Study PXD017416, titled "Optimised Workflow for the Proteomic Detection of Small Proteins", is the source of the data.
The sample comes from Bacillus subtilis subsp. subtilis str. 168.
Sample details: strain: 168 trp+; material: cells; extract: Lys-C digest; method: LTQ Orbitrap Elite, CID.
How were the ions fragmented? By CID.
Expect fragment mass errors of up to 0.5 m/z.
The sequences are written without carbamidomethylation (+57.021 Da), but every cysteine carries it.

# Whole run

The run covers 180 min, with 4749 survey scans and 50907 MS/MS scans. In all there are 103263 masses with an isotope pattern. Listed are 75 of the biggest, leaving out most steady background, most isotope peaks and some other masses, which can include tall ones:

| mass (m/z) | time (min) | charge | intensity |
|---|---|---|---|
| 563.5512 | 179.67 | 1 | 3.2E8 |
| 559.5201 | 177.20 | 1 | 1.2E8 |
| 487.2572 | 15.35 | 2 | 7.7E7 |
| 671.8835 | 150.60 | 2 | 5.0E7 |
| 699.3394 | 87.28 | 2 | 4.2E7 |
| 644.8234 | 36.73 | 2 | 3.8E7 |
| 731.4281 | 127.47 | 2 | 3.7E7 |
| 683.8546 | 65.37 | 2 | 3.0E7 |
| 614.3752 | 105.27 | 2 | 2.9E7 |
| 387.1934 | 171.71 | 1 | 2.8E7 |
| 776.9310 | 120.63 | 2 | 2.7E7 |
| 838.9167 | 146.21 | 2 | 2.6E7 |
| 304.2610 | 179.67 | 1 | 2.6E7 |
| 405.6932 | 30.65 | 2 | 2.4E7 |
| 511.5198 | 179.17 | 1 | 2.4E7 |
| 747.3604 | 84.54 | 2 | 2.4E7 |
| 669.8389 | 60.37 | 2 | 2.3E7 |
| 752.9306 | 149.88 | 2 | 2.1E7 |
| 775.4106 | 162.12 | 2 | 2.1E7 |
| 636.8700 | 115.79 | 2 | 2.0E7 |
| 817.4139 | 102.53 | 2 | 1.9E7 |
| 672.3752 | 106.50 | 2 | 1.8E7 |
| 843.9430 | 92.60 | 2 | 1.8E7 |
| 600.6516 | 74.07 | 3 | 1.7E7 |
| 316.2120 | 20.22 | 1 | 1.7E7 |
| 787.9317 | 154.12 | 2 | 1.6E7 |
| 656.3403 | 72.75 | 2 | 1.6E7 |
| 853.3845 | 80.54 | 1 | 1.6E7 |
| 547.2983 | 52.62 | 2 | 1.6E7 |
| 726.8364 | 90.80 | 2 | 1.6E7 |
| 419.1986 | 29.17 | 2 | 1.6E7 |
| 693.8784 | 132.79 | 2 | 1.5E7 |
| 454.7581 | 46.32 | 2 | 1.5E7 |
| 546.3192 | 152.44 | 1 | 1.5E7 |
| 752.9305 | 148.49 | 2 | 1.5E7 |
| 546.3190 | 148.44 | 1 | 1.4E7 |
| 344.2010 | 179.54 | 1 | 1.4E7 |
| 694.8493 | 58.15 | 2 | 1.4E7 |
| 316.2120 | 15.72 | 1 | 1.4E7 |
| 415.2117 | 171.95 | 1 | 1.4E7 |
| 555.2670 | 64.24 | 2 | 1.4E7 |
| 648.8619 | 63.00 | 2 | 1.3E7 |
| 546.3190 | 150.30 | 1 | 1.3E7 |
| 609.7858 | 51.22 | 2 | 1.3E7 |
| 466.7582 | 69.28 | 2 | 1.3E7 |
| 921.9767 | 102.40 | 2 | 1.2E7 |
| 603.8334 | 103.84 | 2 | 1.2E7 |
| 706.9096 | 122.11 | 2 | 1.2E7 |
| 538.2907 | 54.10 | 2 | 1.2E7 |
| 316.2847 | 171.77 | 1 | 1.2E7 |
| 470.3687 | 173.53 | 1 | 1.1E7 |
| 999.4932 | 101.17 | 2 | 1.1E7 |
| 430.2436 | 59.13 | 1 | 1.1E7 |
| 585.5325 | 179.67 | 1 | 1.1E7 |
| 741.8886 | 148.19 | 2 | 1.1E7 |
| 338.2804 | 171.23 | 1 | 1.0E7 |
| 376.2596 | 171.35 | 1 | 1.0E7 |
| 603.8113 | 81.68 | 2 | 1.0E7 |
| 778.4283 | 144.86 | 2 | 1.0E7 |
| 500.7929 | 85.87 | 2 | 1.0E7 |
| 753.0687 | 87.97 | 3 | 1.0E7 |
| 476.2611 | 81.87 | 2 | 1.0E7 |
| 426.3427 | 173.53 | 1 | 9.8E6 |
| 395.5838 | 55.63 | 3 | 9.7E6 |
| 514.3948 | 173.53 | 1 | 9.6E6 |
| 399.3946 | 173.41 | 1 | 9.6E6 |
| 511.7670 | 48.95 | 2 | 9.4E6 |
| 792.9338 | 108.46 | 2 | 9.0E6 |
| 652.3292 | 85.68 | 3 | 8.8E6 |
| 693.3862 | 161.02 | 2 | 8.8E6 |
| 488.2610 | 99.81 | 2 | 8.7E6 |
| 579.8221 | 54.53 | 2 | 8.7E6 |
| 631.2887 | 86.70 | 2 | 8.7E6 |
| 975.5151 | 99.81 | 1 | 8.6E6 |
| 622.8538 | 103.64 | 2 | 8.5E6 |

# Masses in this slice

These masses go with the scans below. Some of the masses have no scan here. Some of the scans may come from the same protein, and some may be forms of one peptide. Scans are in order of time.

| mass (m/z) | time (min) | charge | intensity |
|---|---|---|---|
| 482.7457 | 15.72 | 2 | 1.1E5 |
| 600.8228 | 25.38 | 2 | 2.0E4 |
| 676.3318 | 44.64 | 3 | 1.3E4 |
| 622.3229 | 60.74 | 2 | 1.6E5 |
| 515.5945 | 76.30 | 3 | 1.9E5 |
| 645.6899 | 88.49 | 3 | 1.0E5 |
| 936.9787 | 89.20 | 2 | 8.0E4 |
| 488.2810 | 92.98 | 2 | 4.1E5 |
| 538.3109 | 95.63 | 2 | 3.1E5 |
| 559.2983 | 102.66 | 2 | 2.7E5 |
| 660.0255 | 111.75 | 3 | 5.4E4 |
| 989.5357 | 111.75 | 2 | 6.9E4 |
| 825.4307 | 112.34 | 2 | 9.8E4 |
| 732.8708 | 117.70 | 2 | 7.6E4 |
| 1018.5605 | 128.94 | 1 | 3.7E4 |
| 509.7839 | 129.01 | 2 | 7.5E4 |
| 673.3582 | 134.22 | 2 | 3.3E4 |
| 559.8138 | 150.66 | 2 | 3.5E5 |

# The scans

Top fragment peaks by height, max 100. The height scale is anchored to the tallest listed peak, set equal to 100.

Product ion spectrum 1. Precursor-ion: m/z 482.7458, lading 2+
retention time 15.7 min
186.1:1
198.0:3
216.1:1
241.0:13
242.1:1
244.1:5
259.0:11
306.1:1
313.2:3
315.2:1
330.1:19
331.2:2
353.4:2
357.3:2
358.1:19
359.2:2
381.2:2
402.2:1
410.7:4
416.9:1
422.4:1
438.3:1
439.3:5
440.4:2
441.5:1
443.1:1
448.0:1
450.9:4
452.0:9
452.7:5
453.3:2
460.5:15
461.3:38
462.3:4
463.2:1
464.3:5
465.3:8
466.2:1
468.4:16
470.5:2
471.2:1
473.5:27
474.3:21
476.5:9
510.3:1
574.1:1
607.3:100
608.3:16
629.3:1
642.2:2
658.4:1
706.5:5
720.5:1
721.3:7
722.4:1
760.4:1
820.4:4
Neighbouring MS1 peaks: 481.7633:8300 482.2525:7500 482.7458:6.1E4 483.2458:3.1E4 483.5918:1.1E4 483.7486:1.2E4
Leading candidate: [+43.0058]-TNVPEHPK
Certainty: 0.85
Close rivals: none in contention
Source protein: Putative ABC transporter substrate-binding lipoprotein YhfQ (yhfQ, C0SP94)
Fragment matches: y2 at 244.1, y5 at 607.3, y7 at 820.4, y7++ at 410.7, b2 at 259.0, b3 at 358.1, b6 at 721.3, b2-H2O at 241.0, a3 at 330.1, precursor-H2O++ at 473.5, b3 M+1 at 359.2, y5 M+1 at 608.3, b6 M+1 at 722.4

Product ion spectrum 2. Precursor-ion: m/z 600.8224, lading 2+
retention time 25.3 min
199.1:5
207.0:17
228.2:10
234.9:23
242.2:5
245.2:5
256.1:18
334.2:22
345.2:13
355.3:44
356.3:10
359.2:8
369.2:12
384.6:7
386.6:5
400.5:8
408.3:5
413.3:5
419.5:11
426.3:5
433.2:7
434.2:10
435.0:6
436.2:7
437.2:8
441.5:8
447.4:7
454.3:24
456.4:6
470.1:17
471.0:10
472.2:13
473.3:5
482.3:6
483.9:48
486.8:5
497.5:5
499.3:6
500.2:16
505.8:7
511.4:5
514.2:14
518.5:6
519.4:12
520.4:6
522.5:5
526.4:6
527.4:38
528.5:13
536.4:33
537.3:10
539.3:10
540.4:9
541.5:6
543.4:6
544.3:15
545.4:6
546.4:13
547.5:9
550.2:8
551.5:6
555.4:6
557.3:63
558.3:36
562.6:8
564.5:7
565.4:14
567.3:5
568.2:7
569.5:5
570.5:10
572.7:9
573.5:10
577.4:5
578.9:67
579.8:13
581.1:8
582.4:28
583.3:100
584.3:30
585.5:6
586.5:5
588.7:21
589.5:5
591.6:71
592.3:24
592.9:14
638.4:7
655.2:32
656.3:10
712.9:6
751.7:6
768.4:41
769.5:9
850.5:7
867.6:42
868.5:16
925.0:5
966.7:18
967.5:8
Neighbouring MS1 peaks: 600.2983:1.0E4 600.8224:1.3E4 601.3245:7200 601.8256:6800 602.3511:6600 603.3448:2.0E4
Leading candidate: AYVVLQNHEK
Certainty: 0.99
Close rivals: none in contention
Source protein: Uncharacterized acyl--CoA ligase YtcI (ytcI, C0SPB0)
Fragment matches: y3 at 413.3, y4 at 527.4, y5 at 655.2, y6 at 768.4, y7 at 867.6, y8 at 966.7, y8++ at 483.9, y9++ at 565.4, b3 at 334.2, b4 at 433.2, b5 at 546.4, y5-NH3 at 638.4, y7-NH3 at 850.5, a2 at 207.0, precursor-H2O++ at 591.6, y4 M+1 at 528.5, y5 M+1 at 656.3, y6 M+1 at 769.5, y7 M+1 at 868.5, y8 M+1 at 967.5

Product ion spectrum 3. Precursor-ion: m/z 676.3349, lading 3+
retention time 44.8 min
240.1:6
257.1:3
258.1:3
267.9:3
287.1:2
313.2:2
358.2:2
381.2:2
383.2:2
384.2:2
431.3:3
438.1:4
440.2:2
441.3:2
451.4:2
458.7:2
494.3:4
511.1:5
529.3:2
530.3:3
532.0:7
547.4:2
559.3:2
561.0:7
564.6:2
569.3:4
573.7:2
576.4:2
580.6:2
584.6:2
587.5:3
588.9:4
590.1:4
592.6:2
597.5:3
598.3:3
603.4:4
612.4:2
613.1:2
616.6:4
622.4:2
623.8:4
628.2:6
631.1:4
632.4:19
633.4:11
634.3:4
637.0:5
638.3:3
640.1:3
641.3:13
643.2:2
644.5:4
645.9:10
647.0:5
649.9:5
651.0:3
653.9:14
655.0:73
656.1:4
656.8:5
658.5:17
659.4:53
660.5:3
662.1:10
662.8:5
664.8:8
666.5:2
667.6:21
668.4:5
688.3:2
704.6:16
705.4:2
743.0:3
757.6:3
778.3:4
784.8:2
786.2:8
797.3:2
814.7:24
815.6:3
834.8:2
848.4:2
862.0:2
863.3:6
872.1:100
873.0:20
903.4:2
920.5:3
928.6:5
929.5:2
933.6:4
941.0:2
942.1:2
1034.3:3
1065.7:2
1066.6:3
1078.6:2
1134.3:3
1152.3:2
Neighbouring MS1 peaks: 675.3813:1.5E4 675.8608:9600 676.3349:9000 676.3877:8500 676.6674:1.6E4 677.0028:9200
Leading candidate: K[+43.0058]IDGYTSVGTRSQPSMEK
Certainty: 0.50
Close rivals: [+43.0058]-KIDGYTSVGTRSQPSMEK (0.40)
Localization is not certain.
Source protein: Putative ABC transporter substrate-binding lipoprotein YhfQ (yhfQ, C0SP94)
Fragment matches (top candidate): y4 at 494.3, y12++ at 653.9, y13++ at 704.6, y15++ at 814.7, y16++ at 872.1, b10 at 1065.7, b12++ at 655.0, b12-H2O++ at 645.9

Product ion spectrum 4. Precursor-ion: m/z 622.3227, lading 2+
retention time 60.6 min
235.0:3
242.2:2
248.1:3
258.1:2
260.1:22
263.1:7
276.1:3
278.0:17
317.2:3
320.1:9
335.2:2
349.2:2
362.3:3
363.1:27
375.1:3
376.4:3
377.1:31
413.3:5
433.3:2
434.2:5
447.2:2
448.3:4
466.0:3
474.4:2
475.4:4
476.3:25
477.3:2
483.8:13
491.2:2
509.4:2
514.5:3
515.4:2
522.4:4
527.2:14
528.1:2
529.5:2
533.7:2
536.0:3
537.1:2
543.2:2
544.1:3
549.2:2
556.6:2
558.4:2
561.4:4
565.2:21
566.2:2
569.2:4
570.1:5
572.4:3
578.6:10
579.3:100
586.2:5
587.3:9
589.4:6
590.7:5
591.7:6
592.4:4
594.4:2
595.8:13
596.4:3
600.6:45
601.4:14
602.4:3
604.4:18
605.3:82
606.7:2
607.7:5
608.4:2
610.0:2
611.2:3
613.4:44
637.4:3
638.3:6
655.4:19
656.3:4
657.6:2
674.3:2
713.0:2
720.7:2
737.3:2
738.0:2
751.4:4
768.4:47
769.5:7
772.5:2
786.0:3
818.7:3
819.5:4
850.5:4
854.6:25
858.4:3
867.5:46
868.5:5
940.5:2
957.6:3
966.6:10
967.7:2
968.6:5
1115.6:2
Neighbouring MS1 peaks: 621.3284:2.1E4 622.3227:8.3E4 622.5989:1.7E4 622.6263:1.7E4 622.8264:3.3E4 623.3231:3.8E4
Compared with scan 2, the neutral mass is about 43.00 Da heavier. Shared peaks include scan 2's y3, y4, y5, y6, y7, y8, y8++ and y9++. Moved by the same mass: scan 2's b3 to 377.1, b4 to 476.3, b5 to 589.4.
Leading candidate: [+43.0058]-AYVVLQNHEK
Certainty: 0.85
Close rivals: none in contention
Source protein: Uncharacterized acyl--CoA ligase YtcI (ytcI, C0SPB0)
Fragment matches: y2 at 276.1, y3 at 413.3, y4 at 527.2, y5 at 655.4, y6 at 768.4, y7 at 867.5, y8 at 966.6, y8++ at 483.8, y9++ at 565.2, b2 at 278.0, b3 at 377.1, b4 at 476.3, b5 at 589.4, b8 at 968.6, y5-H2O at 637.4, y5-NH3 at 638.3, y6-NH3 at 751.4, b2-H2O at 260.1, a3 at 349.2, a4 at 448.3, precursor-H2O++ at 613.4, b4 M+1 at 477.3, y4 M+1 at 528.1, y5 M+1 at 656.3, y6 M+1 at 769.5, y7 M+1 at 868.5, y8 M+1 at 967.7

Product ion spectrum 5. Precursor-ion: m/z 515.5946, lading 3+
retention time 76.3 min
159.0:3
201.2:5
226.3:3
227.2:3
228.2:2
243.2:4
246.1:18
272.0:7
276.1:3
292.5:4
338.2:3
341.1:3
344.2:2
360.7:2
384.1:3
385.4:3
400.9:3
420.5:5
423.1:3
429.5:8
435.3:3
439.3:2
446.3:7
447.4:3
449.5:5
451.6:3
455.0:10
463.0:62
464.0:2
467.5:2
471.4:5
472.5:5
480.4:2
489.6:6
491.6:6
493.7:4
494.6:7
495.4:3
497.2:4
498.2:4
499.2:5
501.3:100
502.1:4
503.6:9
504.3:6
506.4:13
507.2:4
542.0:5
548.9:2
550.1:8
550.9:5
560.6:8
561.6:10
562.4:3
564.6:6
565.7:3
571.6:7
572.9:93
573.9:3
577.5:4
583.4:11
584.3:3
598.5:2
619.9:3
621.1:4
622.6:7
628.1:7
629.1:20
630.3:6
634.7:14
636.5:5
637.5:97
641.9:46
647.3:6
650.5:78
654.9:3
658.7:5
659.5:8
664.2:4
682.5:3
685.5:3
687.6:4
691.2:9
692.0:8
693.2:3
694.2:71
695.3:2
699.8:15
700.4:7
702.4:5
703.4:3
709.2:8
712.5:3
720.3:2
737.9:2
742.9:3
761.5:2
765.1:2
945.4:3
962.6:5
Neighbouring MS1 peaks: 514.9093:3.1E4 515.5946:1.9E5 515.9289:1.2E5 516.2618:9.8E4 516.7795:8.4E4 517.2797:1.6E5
Leading candidate: [+43.0058]-DLEYRIEHAEVK
Certainty: 0.85
Close rivals: none in contention
Source protein: Uncharacterized acyl--CoA ligase YtcI (ytcI, C0SPB0)
Fragment matches: y2 at 246.1, y4 at 446.3, y5 at 583.4, y6 at 712.5, y9++ at 572.9, y10++ at 637.5, y11++ at 694.2, y11+++ at 463.0, b1 at 159.0, b5 at 720.3, b7 at 962.6, b8++ at 550.1, b10++ at 650.5, b11++ at 699.8, y5 M+1 at 584.3

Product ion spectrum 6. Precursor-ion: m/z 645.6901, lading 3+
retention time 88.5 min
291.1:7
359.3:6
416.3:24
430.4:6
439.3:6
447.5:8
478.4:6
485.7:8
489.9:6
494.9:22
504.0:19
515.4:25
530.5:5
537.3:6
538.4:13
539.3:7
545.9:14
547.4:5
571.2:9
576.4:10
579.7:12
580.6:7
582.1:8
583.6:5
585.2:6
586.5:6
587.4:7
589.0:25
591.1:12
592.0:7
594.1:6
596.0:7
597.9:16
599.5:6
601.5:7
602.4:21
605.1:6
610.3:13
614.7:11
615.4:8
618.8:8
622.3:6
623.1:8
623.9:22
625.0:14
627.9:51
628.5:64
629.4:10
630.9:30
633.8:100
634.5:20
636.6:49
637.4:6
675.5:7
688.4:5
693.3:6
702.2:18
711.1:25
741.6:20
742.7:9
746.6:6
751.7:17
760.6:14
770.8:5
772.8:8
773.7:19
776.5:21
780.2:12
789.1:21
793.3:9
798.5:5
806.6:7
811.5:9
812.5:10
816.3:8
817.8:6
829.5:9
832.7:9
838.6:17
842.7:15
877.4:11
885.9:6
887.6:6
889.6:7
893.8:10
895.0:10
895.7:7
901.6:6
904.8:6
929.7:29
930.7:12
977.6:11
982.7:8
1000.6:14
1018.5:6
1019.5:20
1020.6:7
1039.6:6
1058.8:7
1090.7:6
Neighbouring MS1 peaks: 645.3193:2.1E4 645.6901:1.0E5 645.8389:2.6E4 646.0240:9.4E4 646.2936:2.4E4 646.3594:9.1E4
Leading candidate: VRDGYGQTESTLLVGVLK
Certainty: 0.99
Close rivals: none in contention
Source protein: Uncharacterized acyl--CoA ligase YtcI (ytcI, C0SPB0)
Fragment matches: y3 at 359.3, y4 at 416.3, y5 at 515.4, y6 at 628.5, y7 at 741.6, y8 at 842.7, y9 at 929.7, y10 at 1058.8, b7 at 776.5, b8 at 877.4, b8++ at 439.3, b9++ at 504.0, b10++ at 547.4, b11++ at 597.9, b13++ at 711.1, b14++ at 760.6, b15++ at 789.1, b16++ at 838.6, b17++ at 895.0, b9-H2O++ at 494.9, b10-H2O++ at 538.4, b11-H2O++ at 589.0, b15-H2O++ at 780.2, y6 M+1 at 629.4, y7 M+1 at 742.7, y9 M+1 at 930.7

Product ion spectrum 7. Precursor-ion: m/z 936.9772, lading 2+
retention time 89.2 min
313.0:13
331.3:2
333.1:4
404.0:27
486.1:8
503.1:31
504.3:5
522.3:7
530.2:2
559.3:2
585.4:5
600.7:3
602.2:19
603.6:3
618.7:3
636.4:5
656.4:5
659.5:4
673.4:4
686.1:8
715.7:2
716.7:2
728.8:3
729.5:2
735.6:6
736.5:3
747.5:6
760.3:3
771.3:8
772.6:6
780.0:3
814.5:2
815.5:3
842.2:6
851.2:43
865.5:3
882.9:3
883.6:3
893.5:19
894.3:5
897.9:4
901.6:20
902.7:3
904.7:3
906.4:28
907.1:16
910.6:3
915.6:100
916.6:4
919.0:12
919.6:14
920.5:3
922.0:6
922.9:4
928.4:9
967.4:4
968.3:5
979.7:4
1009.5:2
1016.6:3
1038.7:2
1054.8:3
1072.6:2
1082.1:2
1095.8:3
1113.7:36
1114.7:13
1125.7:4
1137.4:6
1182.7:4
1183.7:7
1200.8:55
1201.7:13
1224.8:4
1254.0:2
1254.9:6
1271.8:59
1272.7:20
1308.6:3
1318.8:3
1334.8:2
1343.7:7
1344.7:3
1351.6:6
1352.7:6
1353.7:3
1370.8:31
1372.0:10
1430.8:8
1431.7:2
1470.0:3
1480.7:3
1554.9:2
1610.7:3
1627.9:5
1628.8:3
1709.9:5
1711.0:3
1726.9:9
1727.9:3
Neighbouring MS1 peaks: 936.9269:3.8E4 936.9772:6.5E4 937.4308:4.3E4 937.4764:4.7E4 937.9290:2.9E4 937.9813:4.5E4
Leading candidate: [+43.0058]-ECAVVASPDEIRGSIVK
Certainty: 0.90
Close rivals: none in contention
Source protein: Uncharacterized acyl--CoA ligase YtcI (ytcI, C0SPB0)
Fragment matches: y6 at 659.5, y7 at 772.6, y8 at 901.6, y9 at 1016.6, y10 at 1113.7, y11 at 1200.8, y12 at 1271.8, y12++ at 636.4, y13 at 1370.8, y14 at 1470.0, y15++ at 771.3, y16++ at 851.2, b2 at 333.1, b3 at 404.0, b4 at 503.1, b5 at 602.2, b6 at 673.4, b7 at 760.3, b15 at 1627.9, b16 at 1726.9, y8-H2O at 883.6, y11-H2O at 1182.7, y11-NH3 at 1183.7, b15-NH3 at 1610.7, b16-NH3 at 1709.9, b4 M+1 at 504.3, y8 M+1 at 902.7, y10 M+1 at 1114.7, y11 M+1 at 1201.7, y12 M+1 at 1272.7, y13 M+1 at 1372.0, b15 M+1 at 1628.8, b16-NH3 M+1 at 1711.0, b16 M+1 at 1727.9

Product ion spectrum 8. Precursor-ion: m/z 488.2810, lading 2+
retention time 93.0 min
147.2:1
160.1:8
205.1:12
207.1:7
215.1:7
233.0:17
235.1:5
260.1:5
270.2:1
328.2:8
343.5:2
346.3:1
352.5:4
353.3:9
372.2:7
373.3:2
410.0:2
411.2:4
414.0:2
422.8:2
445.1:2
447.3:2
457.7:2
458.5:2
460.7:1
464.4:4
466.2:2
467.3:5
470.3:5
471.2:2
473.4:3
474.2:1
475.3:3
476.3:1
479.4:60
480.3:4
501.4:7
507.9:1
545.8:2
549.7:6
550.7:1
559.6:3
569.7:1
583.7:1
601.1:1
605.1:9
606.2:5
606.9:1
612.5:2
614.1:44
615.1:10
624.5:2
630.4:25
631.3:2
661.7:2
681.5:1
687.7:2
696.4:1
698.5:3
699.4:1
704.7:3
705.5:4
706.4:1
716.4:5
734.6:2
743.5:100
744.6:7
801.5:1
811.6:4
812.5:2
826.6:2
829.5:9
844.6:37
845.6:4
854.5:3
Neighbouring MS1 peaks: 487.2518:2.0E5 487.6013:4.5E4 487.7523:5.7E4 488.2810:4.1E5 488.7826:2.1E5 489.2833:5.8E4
Leading candidate: MTLEQLLK
Certainty: 0.99
Close rivals: none in contention
Source protein: Putative ABC transporter substrate-binding lipoprotein YhfQ (yhfQ, C0SP94)
Fragment matches: y2 at 260.1, y3 at 373.3, y4 at 501.4, y5 at 630.4, y6 at 743.5, y6++ at 372.2, y7 at 844.6, y7++ at 422.8, b2 at 233.0, b4 at 475.3, b6 at 716.4, b7 at 829.5, b2-H2O at 215.1, b3-H2O at 328.2, b6-H2O at 698.5, a2 at 205.1, precursor-H2O++ at 479.4, b4 M+1 at 476.3, y5 M+1 at 631.3, y6 M+1 at 744.6, y7 M+1 at 845.6

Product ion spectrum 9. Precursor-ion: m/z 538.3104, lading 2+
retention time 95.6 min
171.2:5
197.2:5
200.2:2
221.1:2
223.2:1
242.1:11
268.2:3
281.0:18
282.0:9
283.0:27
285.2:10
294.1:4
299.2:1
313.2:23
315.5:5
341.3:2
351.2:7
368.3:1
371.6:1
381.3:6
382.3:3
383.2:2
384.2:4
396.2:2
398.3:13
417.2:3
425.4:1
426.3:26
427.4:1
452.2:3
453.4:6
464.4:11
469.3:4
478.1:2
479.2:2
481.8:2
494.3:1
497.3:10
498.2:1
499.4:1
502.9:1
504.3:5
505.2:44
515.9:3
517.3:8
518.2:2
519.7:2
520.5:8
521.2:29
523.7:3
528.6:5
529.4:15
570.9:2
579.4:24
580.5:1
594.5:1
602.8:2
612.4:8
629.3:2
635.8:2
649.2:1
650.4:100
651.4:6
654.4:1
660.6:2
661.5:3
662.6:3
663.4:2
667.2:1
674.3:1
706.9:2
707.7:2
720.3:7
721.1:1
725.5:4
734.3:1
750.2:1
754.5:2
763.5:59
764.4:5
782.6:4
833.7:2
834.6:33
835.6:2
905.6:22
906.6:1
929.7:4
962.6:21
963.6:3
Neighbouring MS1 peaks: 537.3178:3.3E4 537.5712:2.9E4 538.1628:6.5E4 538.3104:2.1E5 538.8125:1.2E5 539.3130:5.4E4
Leading candidate: IGAALADLGFK
Certainty: 0.99
Close rivals: none in contention
Source protein: Uncharacterized acyl--CoA ligase YtcI (ytcI, C0SPB0)
Fragment matches: y2 at 294.1, y3 at 351.2, y4 at 464.4, y5 at 579.4, y6 at 650.4, y7 at 763.5, y8 at 834.6, y9 at 905.6, y9++ at 453.4, y10 at 962.6, y10++ at 481.8, b2 at 171.2, b3 at 242.1, b4 at 313.2, b5 at 426.3, b6 at 497.3, b7 at 612.4, b8 at 725.5, b9 at 782.6, a4 at 285.2, a5 at 398.3, precursor-H2O++ at 529.4, b5 M+1 at 427.4, b6 M+1 at 498.2, y5 M+1 at 580.5, y6 M+1 at 651.4, y8 M+1 at 835.6, y9 M+1 at 906.6, y10 M+1 at 963.6

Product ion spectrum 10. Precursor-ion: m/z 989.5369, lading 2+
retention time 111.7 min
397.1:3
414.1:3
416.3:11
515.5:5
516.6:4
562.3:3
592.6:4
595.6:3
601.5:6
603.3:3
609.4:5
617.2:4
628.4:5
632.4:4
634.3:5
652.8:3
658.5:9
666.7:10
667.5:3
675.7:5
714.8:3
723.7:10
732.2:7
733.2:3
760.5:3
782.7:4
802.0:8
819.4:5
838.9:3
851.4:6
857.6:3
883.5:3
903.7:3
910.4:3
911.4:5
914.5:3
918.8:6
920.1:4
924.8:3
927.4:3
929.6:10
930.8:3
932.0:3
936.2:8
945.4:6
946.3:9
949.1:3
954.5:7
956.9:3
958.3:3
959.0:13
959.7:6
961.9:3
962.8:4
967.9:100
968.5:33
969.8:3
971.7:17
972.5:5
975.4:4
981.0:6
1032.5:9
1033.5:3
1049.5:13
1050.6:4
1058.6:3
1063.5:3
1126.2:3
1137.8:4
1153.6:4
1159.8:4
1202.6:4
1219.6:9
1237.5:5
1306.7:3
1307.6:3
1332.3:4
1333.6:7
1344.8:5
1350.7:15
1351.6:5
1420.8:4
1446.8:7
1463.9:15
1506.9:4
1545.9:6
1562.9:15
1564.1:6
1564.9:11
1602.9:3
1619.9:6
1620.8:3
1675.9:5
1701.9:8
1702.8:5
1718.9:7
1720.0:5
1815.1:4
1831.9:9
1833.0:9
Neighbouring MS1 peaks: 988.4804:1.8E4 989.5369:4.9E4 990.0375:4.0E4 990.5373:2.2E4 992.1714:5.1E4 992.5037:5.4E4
Against scan 6, the neutral mass is about 43.01 Da heavier. Recurring here: scan 6's y4, y5, y6, y9 and y10. Moved by the same mass: scan 6's b7 to 819.4.
Leading candidate: [+43.0058]-VRDGYGQTESTLLVGVLK
Certainty: 0.85
Close rivals: none in contention
Source protein: Uncharacterized acyl--CoA ligase YtcI (ytcI, C0SPB0)
Fragment matches: y4 at 416.3, y5 at 515.5, y6 at 628.4, y9 at 929.6, y10 at 1058.6, y11 at 1159.8, y13 at 1344.8, y15 at 1564.9, b3 at 414.1, b5 at 634.3, b7 at 819.4, b9 at 1049.5, b11 at 1237.5, b12 at 1350.7, b13 at 1463.9, b14 at 1562.9, b15 at 1619.9, b16 at 1718.9, b17 at 1831.9, b3-NH3 at 397.1, b5-NH3 at 617.2, b9-NH3 at 1032.5, b11-H2O at 1219.6, b12-NH3 at 1333.6, b13-NH3 at 1446.8, b15-NH3 at 1602.9, b16-NH3 at 1701.9, b9-NH3 M+1 at 1033.5, b9 M+1 at 1050.6, b12 M+1 at 1351.6, b14 M+1 at 1564.1, b15 M+1 at 1620.8, b16-NH3 M+1 at 1702.8, b16 M+1 at 1720.0, b17 M+1 at 1833.0

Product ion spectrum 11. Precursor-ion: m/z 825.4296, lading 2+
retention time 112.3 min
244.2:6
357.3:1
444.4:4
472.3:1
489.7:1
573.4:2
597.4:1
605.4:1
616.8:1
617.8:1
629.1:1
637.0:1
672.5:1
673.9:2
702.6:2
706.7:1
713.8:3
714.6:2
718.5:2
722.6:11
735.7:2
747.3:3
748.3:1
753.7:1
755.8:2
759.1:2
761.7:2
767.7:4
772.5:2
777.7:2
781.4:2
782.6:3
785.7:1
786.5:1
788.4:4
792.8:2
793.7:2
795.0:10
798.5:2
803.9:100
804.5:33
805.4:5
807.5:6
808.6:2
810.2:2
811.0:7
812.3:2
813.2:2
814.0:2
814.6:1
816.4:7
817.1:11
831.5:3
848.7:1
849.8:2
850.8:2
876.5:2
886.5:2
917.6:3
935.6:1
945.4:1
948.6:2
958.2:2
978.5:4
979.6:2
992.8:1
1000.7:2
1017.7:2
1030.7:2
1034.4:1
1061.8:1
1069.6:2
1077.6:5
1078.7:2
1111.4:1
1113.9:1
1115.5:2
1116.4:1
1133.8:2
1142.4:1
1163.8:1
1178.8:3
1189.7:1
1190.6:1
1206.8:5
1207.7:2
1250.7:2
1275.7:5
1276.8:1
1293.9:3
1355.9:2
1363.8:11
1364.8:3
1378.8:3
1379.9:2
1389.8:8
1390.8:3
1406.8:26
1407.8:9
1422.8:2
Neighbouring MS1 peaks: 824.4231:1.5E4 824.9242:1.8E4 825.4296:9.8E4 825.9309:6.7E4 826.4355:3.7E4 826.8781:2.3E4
Leading candidate: [+43.0058]-YPREIEFVESLPK
Certainty: 0.85
Close rivals: none in contention
Source protein: Uncharacterized acyl--CoA ligase YtcI (ytcI, C0SPB0)
Fragment matches: y2 at 244.2, y4 at 444.4, y5 at 573.4, y11++ at 673.9, y12++ at 722.6, b5 at 702.6, b6 at 831.5, b7 at 978.5, b8 at 1077.6, b9 at 1206.8, b11 at 1406.8, b10-H2O at 1275.7, b11-NH3 at 1389.8, a11 at 1378.8, b7 M+1 at 979.6, b8 M+1 at 1078.7, b9 M+1 at 1207.7, b10-H2O M+1 at 1276.8, b11-NH3 M+1 at 1390.8, b11 M+1 at 1407.8

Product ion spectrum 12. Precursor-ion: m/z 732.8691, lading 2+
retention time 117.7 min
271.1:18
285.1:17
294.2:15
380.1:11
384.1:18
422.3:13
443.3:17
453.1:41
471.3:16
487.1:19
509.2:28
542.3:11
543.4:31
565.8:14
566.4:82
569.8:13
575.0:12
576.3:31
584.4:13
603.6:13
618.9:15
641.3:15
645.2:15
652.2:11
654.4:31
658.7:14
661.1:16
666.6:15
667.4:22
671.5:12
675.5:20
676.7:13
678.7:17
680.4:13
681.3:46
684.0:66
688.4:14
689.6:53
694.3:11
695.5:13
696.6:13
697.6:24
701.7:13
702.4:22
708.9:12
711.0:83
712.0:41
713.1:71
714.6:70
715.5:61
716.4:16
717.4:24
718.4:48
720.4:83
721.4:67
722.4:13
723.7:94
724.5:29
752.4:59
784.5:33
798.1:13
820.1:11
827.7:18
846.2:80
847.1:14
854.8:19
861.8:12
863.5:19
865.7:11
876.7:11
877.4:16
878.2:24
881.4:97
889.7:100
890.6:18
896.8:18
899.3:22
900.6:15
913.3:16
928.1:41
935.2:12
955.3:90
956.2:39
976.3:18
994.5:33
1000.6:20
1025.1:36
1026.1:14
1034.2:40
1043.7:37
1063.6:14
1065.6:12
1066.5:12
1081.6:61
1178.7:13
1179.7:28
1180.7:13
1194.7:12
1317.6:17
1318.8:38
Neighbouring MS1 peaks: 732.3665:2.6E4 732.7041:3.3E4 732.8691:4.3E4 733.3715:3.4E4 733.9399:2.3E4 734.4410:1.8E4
Leading candidate: [+43.0058]-NLLSIEADGSQFK
Certainty: 0.90
Close rivals: none in contention
Source protein: Uncharacterized acyl--CoA ligase YtcI (ytcI, C0SPB0)
Fragment matches: y2 at 294.2, y3 at 422.3, y4 at 509.2, y5 at 566.4, y6 at 681.3, y7 at 752.4, y8 at 881.4, y9 at 994.5, y10 at 1081.6, y11 at 1194.7, y12++ at 654.4, b2 at 271.1, b3 at 384.1, b4 at 471.3, b5 at 584.4, b7 at 784.5, b10 at 1043.7, b12 at 1318.8, y8-H2O at 863.5, y10-H2O at 1063.6, b6-H2O at 695.5, a4 at 443.3, precursor-H2O++ at 723.7

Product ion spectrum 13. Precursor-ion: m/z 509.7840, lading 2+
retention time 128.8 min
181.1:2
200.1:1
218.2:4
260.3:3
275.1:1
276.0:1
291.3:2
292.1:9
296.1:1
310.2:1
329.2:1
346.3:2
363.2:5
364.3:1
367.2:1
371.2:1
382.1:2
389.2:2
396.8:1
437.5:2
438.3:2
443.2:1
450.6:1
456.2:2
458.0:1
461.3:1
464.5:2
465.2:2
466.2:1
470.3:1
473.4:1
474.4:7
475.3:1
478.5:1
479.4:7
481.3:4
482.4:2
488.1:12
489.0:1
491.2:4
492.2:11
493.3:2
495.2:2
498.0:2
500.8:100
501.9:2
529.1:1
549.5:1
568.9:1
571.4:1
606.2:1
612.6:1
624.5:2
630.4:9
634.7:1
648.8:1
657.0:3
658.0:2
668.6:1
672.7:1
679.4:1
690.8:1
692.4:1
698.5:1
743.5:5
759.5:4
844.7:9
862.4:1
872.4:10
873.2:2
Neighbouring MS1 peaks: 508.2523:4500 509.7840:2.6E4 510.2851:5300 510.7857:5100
Compared with scan 8, the neutral mass is about 43.01 Da heavier. The peaks in common include scan 8's y2, y5, y6 and y7. Moved by the same mass: that scan's b6 to 759.5, b7 to 872.4.
Leading candidate: [+43.0058]-MTLEQLLK
Certainty: 0.85
Close rivals: none in contention
Source protein: Putative ABC transporter substrate-binding lipoprotein YhfQ (yhfQ, C0SP94)
Fragment matches: y2 at 260.3, y5 at 630.4, y6 at 743.5, y7 at 844.7, b3 at 389.2, b6 at 759.5, b7 at 872.4, precursor-H2O++ at 500.8, b7 M+1 at 873.2

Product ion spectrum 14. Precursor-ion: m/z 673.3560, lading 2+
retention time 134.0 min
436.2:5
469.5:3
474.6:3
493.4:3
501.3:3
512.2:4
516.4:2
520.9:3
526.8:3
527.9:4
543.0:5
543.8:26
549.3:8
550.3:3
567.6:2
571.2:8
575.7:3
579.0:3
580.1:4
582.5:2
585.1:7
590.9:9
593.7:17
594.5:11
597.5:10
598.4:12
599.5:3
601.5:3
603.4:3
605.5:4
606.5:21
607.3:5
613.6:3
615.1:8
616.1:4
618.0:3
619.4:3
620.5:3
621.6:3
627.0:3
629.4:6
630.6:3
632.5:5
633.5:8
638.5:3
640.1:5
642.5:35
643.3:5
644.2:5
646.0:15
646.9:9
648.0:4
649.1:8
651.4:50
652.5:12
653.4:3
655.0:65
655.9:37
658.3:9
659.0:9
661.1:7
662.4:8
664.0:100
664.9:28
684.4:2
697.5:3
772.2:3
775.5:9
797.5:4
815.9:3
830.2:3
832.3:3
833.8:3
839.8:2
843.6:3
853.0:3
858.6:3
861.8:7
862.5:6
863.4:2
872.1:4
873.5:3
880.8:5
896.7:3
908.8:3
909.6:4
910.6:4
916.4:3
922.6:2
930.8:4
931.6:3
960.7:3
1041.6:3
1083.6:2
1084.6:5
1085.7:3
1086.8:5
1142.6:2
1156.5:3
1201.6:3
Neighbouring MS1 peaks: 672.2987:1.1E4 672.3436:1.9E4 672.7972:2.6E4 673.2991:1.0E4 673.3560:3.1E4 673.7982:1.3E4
Leading candidate: [+43.0058]-TDPDVIILMTGK
Certainty: 0.90
Close rivals: none in contention
Source protein: Putative ABC transporter substrate-binding lipoprotein YhfQ (yhfQ, C0SP94)
Fragment matches: y4 at 436.2, y5 at 549.3, y6 at 662.4, y7 at 775.5, y10++ at 543.8, y11 at 1201.6, b5 at 571.2, b6 at 684.4, b7 at 797.5, b9 at 1041.6, b10 at 1142.6, precursor-H2O++ at 664.0, y5 M+1 at 550.3

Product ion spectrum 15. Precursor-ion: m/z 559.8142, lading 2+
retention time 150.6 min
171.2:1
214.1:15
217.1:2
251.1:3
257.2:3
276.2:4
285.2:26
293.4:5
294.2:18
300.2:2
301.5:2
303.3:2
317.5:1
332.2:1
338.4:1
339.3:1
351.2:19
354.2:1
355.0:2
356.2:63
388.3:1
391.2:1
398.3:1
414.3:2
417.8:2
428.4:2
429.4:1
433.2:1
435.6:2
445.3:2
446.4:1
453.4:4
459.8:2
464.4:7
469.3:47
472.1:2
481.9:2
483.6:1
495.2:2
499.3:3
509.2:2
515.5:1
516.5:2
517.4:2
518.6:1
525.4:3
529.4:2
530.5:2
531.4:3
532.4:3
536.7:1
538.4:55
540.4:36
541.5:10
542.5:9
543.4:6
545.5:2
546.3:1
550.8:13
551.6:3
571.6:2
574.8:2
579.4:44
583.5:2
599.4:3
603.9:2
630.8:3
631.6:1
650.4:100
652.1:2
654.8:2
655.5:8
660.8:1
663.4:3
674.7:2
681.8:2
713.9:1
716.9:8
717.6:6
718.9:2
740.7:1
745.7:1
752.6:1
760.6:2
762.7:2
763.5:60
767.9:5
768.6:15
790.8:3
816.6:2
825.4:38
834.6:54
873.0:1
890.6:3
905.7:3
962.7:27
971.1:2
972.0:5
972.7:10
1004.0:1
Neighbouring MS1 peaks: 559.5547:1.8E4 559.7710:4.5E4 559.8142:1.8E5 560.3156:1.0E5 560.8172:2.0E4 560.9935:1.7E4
Against scan 9, this peptide measures about 43.01 Da heavier. Recurring here: scan 9's y4, y5, y6, y7, y8, y9++, y10 and y10++. Shifted by that mass: that scan's b2 to 214.1, b3 to 285.2, b4 to 356.2, b5 to 469.3, b6 to 540.4.
Leading candidate: [+43.0058]-IGAALADLGFK
Certainty: 0.90
Close rivals: none in contention
Source protein: Uncharacterized acyl--CoA ligase YtcI (ytcI, C0SPB0)
Fragment matches: y2 at 294.2, y3 at 351.2, y4 at 464.4, y5 at 579.4, y6 at 650.4, y7 at 763.5, y8 at 834.6, y9++ at 453.4, y10 at 962.7, y10++ at 481.9, b2 at 214.1, b3 at 285.2, b4 at 356.2, b5 at 469.3, b6 at 540.4, b7 at 655.5, b8 at 768.6, b9 at 825.4, b10 at 972.7, y2-H2O at 276.2, a3 at 257.2, precursor-H2O++ at 550.8, b6 M+1 at 541.5

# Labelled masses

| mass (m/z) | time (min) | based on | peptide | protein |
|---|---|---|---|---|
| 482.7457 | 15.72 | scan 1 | [+43.0058]-TNVPEHPK | yhfQ |
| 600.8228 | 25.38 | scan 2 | AYVVLQNHEK | ytcI |
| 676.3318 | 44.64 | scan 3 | K[+43.0058]IDGYTSVGTRSQPSMEK (site uncertain) | yhfQ |
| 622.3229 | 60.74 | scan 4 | [+43.0058]-AYVVLQNHEK | ytcI |
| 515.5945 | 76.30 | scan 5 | [+43.0058]-DLEYRIEHAEVK | ytcI |
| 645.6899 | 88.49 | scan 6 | VRDGYGQTESTLLVGVLK | ytcI |
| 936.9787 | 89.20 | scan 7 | [+43.0058]-ECAVVASPDEIRGSIVK | ytcI |
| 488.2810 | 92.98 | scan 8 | MTLEQLLK | yhfQ |
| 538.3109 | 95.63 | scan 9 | IGAALADLGFK | ytcI |
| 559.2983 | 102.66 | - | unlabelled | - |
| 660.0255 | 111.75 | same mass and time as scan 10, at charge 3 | [+43.0058]-VRDGYGQTESTLLVGVLK | ytcI |
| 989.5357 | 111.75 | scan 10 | [+43.0058]-VRDGYGQTESTLLVGVLK | ytcI |
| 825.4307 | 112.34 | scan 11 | [+43.0058]-YPREIEFVESLPK | ytcI |
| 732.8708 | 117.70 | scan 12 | [+43.0058]-NLLSIEADGSQFK | ytcI |
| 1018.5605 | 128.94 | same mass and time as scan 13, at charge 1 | [+43.0058]-MTLEQLLK | yhfQ |
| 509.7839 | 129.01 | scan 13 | [+43.0058]-MTLEQLLK | yhfQ |
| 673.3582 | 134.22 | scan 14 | [+43.0058]-TDPDVIILMTGK | yhfQ |
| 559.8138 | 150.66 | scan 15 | [+43.0058]-IGAALADLGFK | ytcI |

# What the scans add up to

- Scans 1, 3, 8, 13 and 14: 4 peptides of Putative ABC transporter substrate-binding lipoprotein YhfQ (yhfQ, C0SP94). These scans cover residues 43-50, 90-107 and 242-261 of its 323 residues.
- Scans 2, 4, 5, 6, 7, 9, 10, 11, 12 and 15: 7 peptides of Uncharacterized acyl--CoA ligase YtcI (ytcI, C0SPB0). These scans cover residues 55-65, 105-116, 151-163, 315-332, 445-471 and 493-505 of its 529 residues.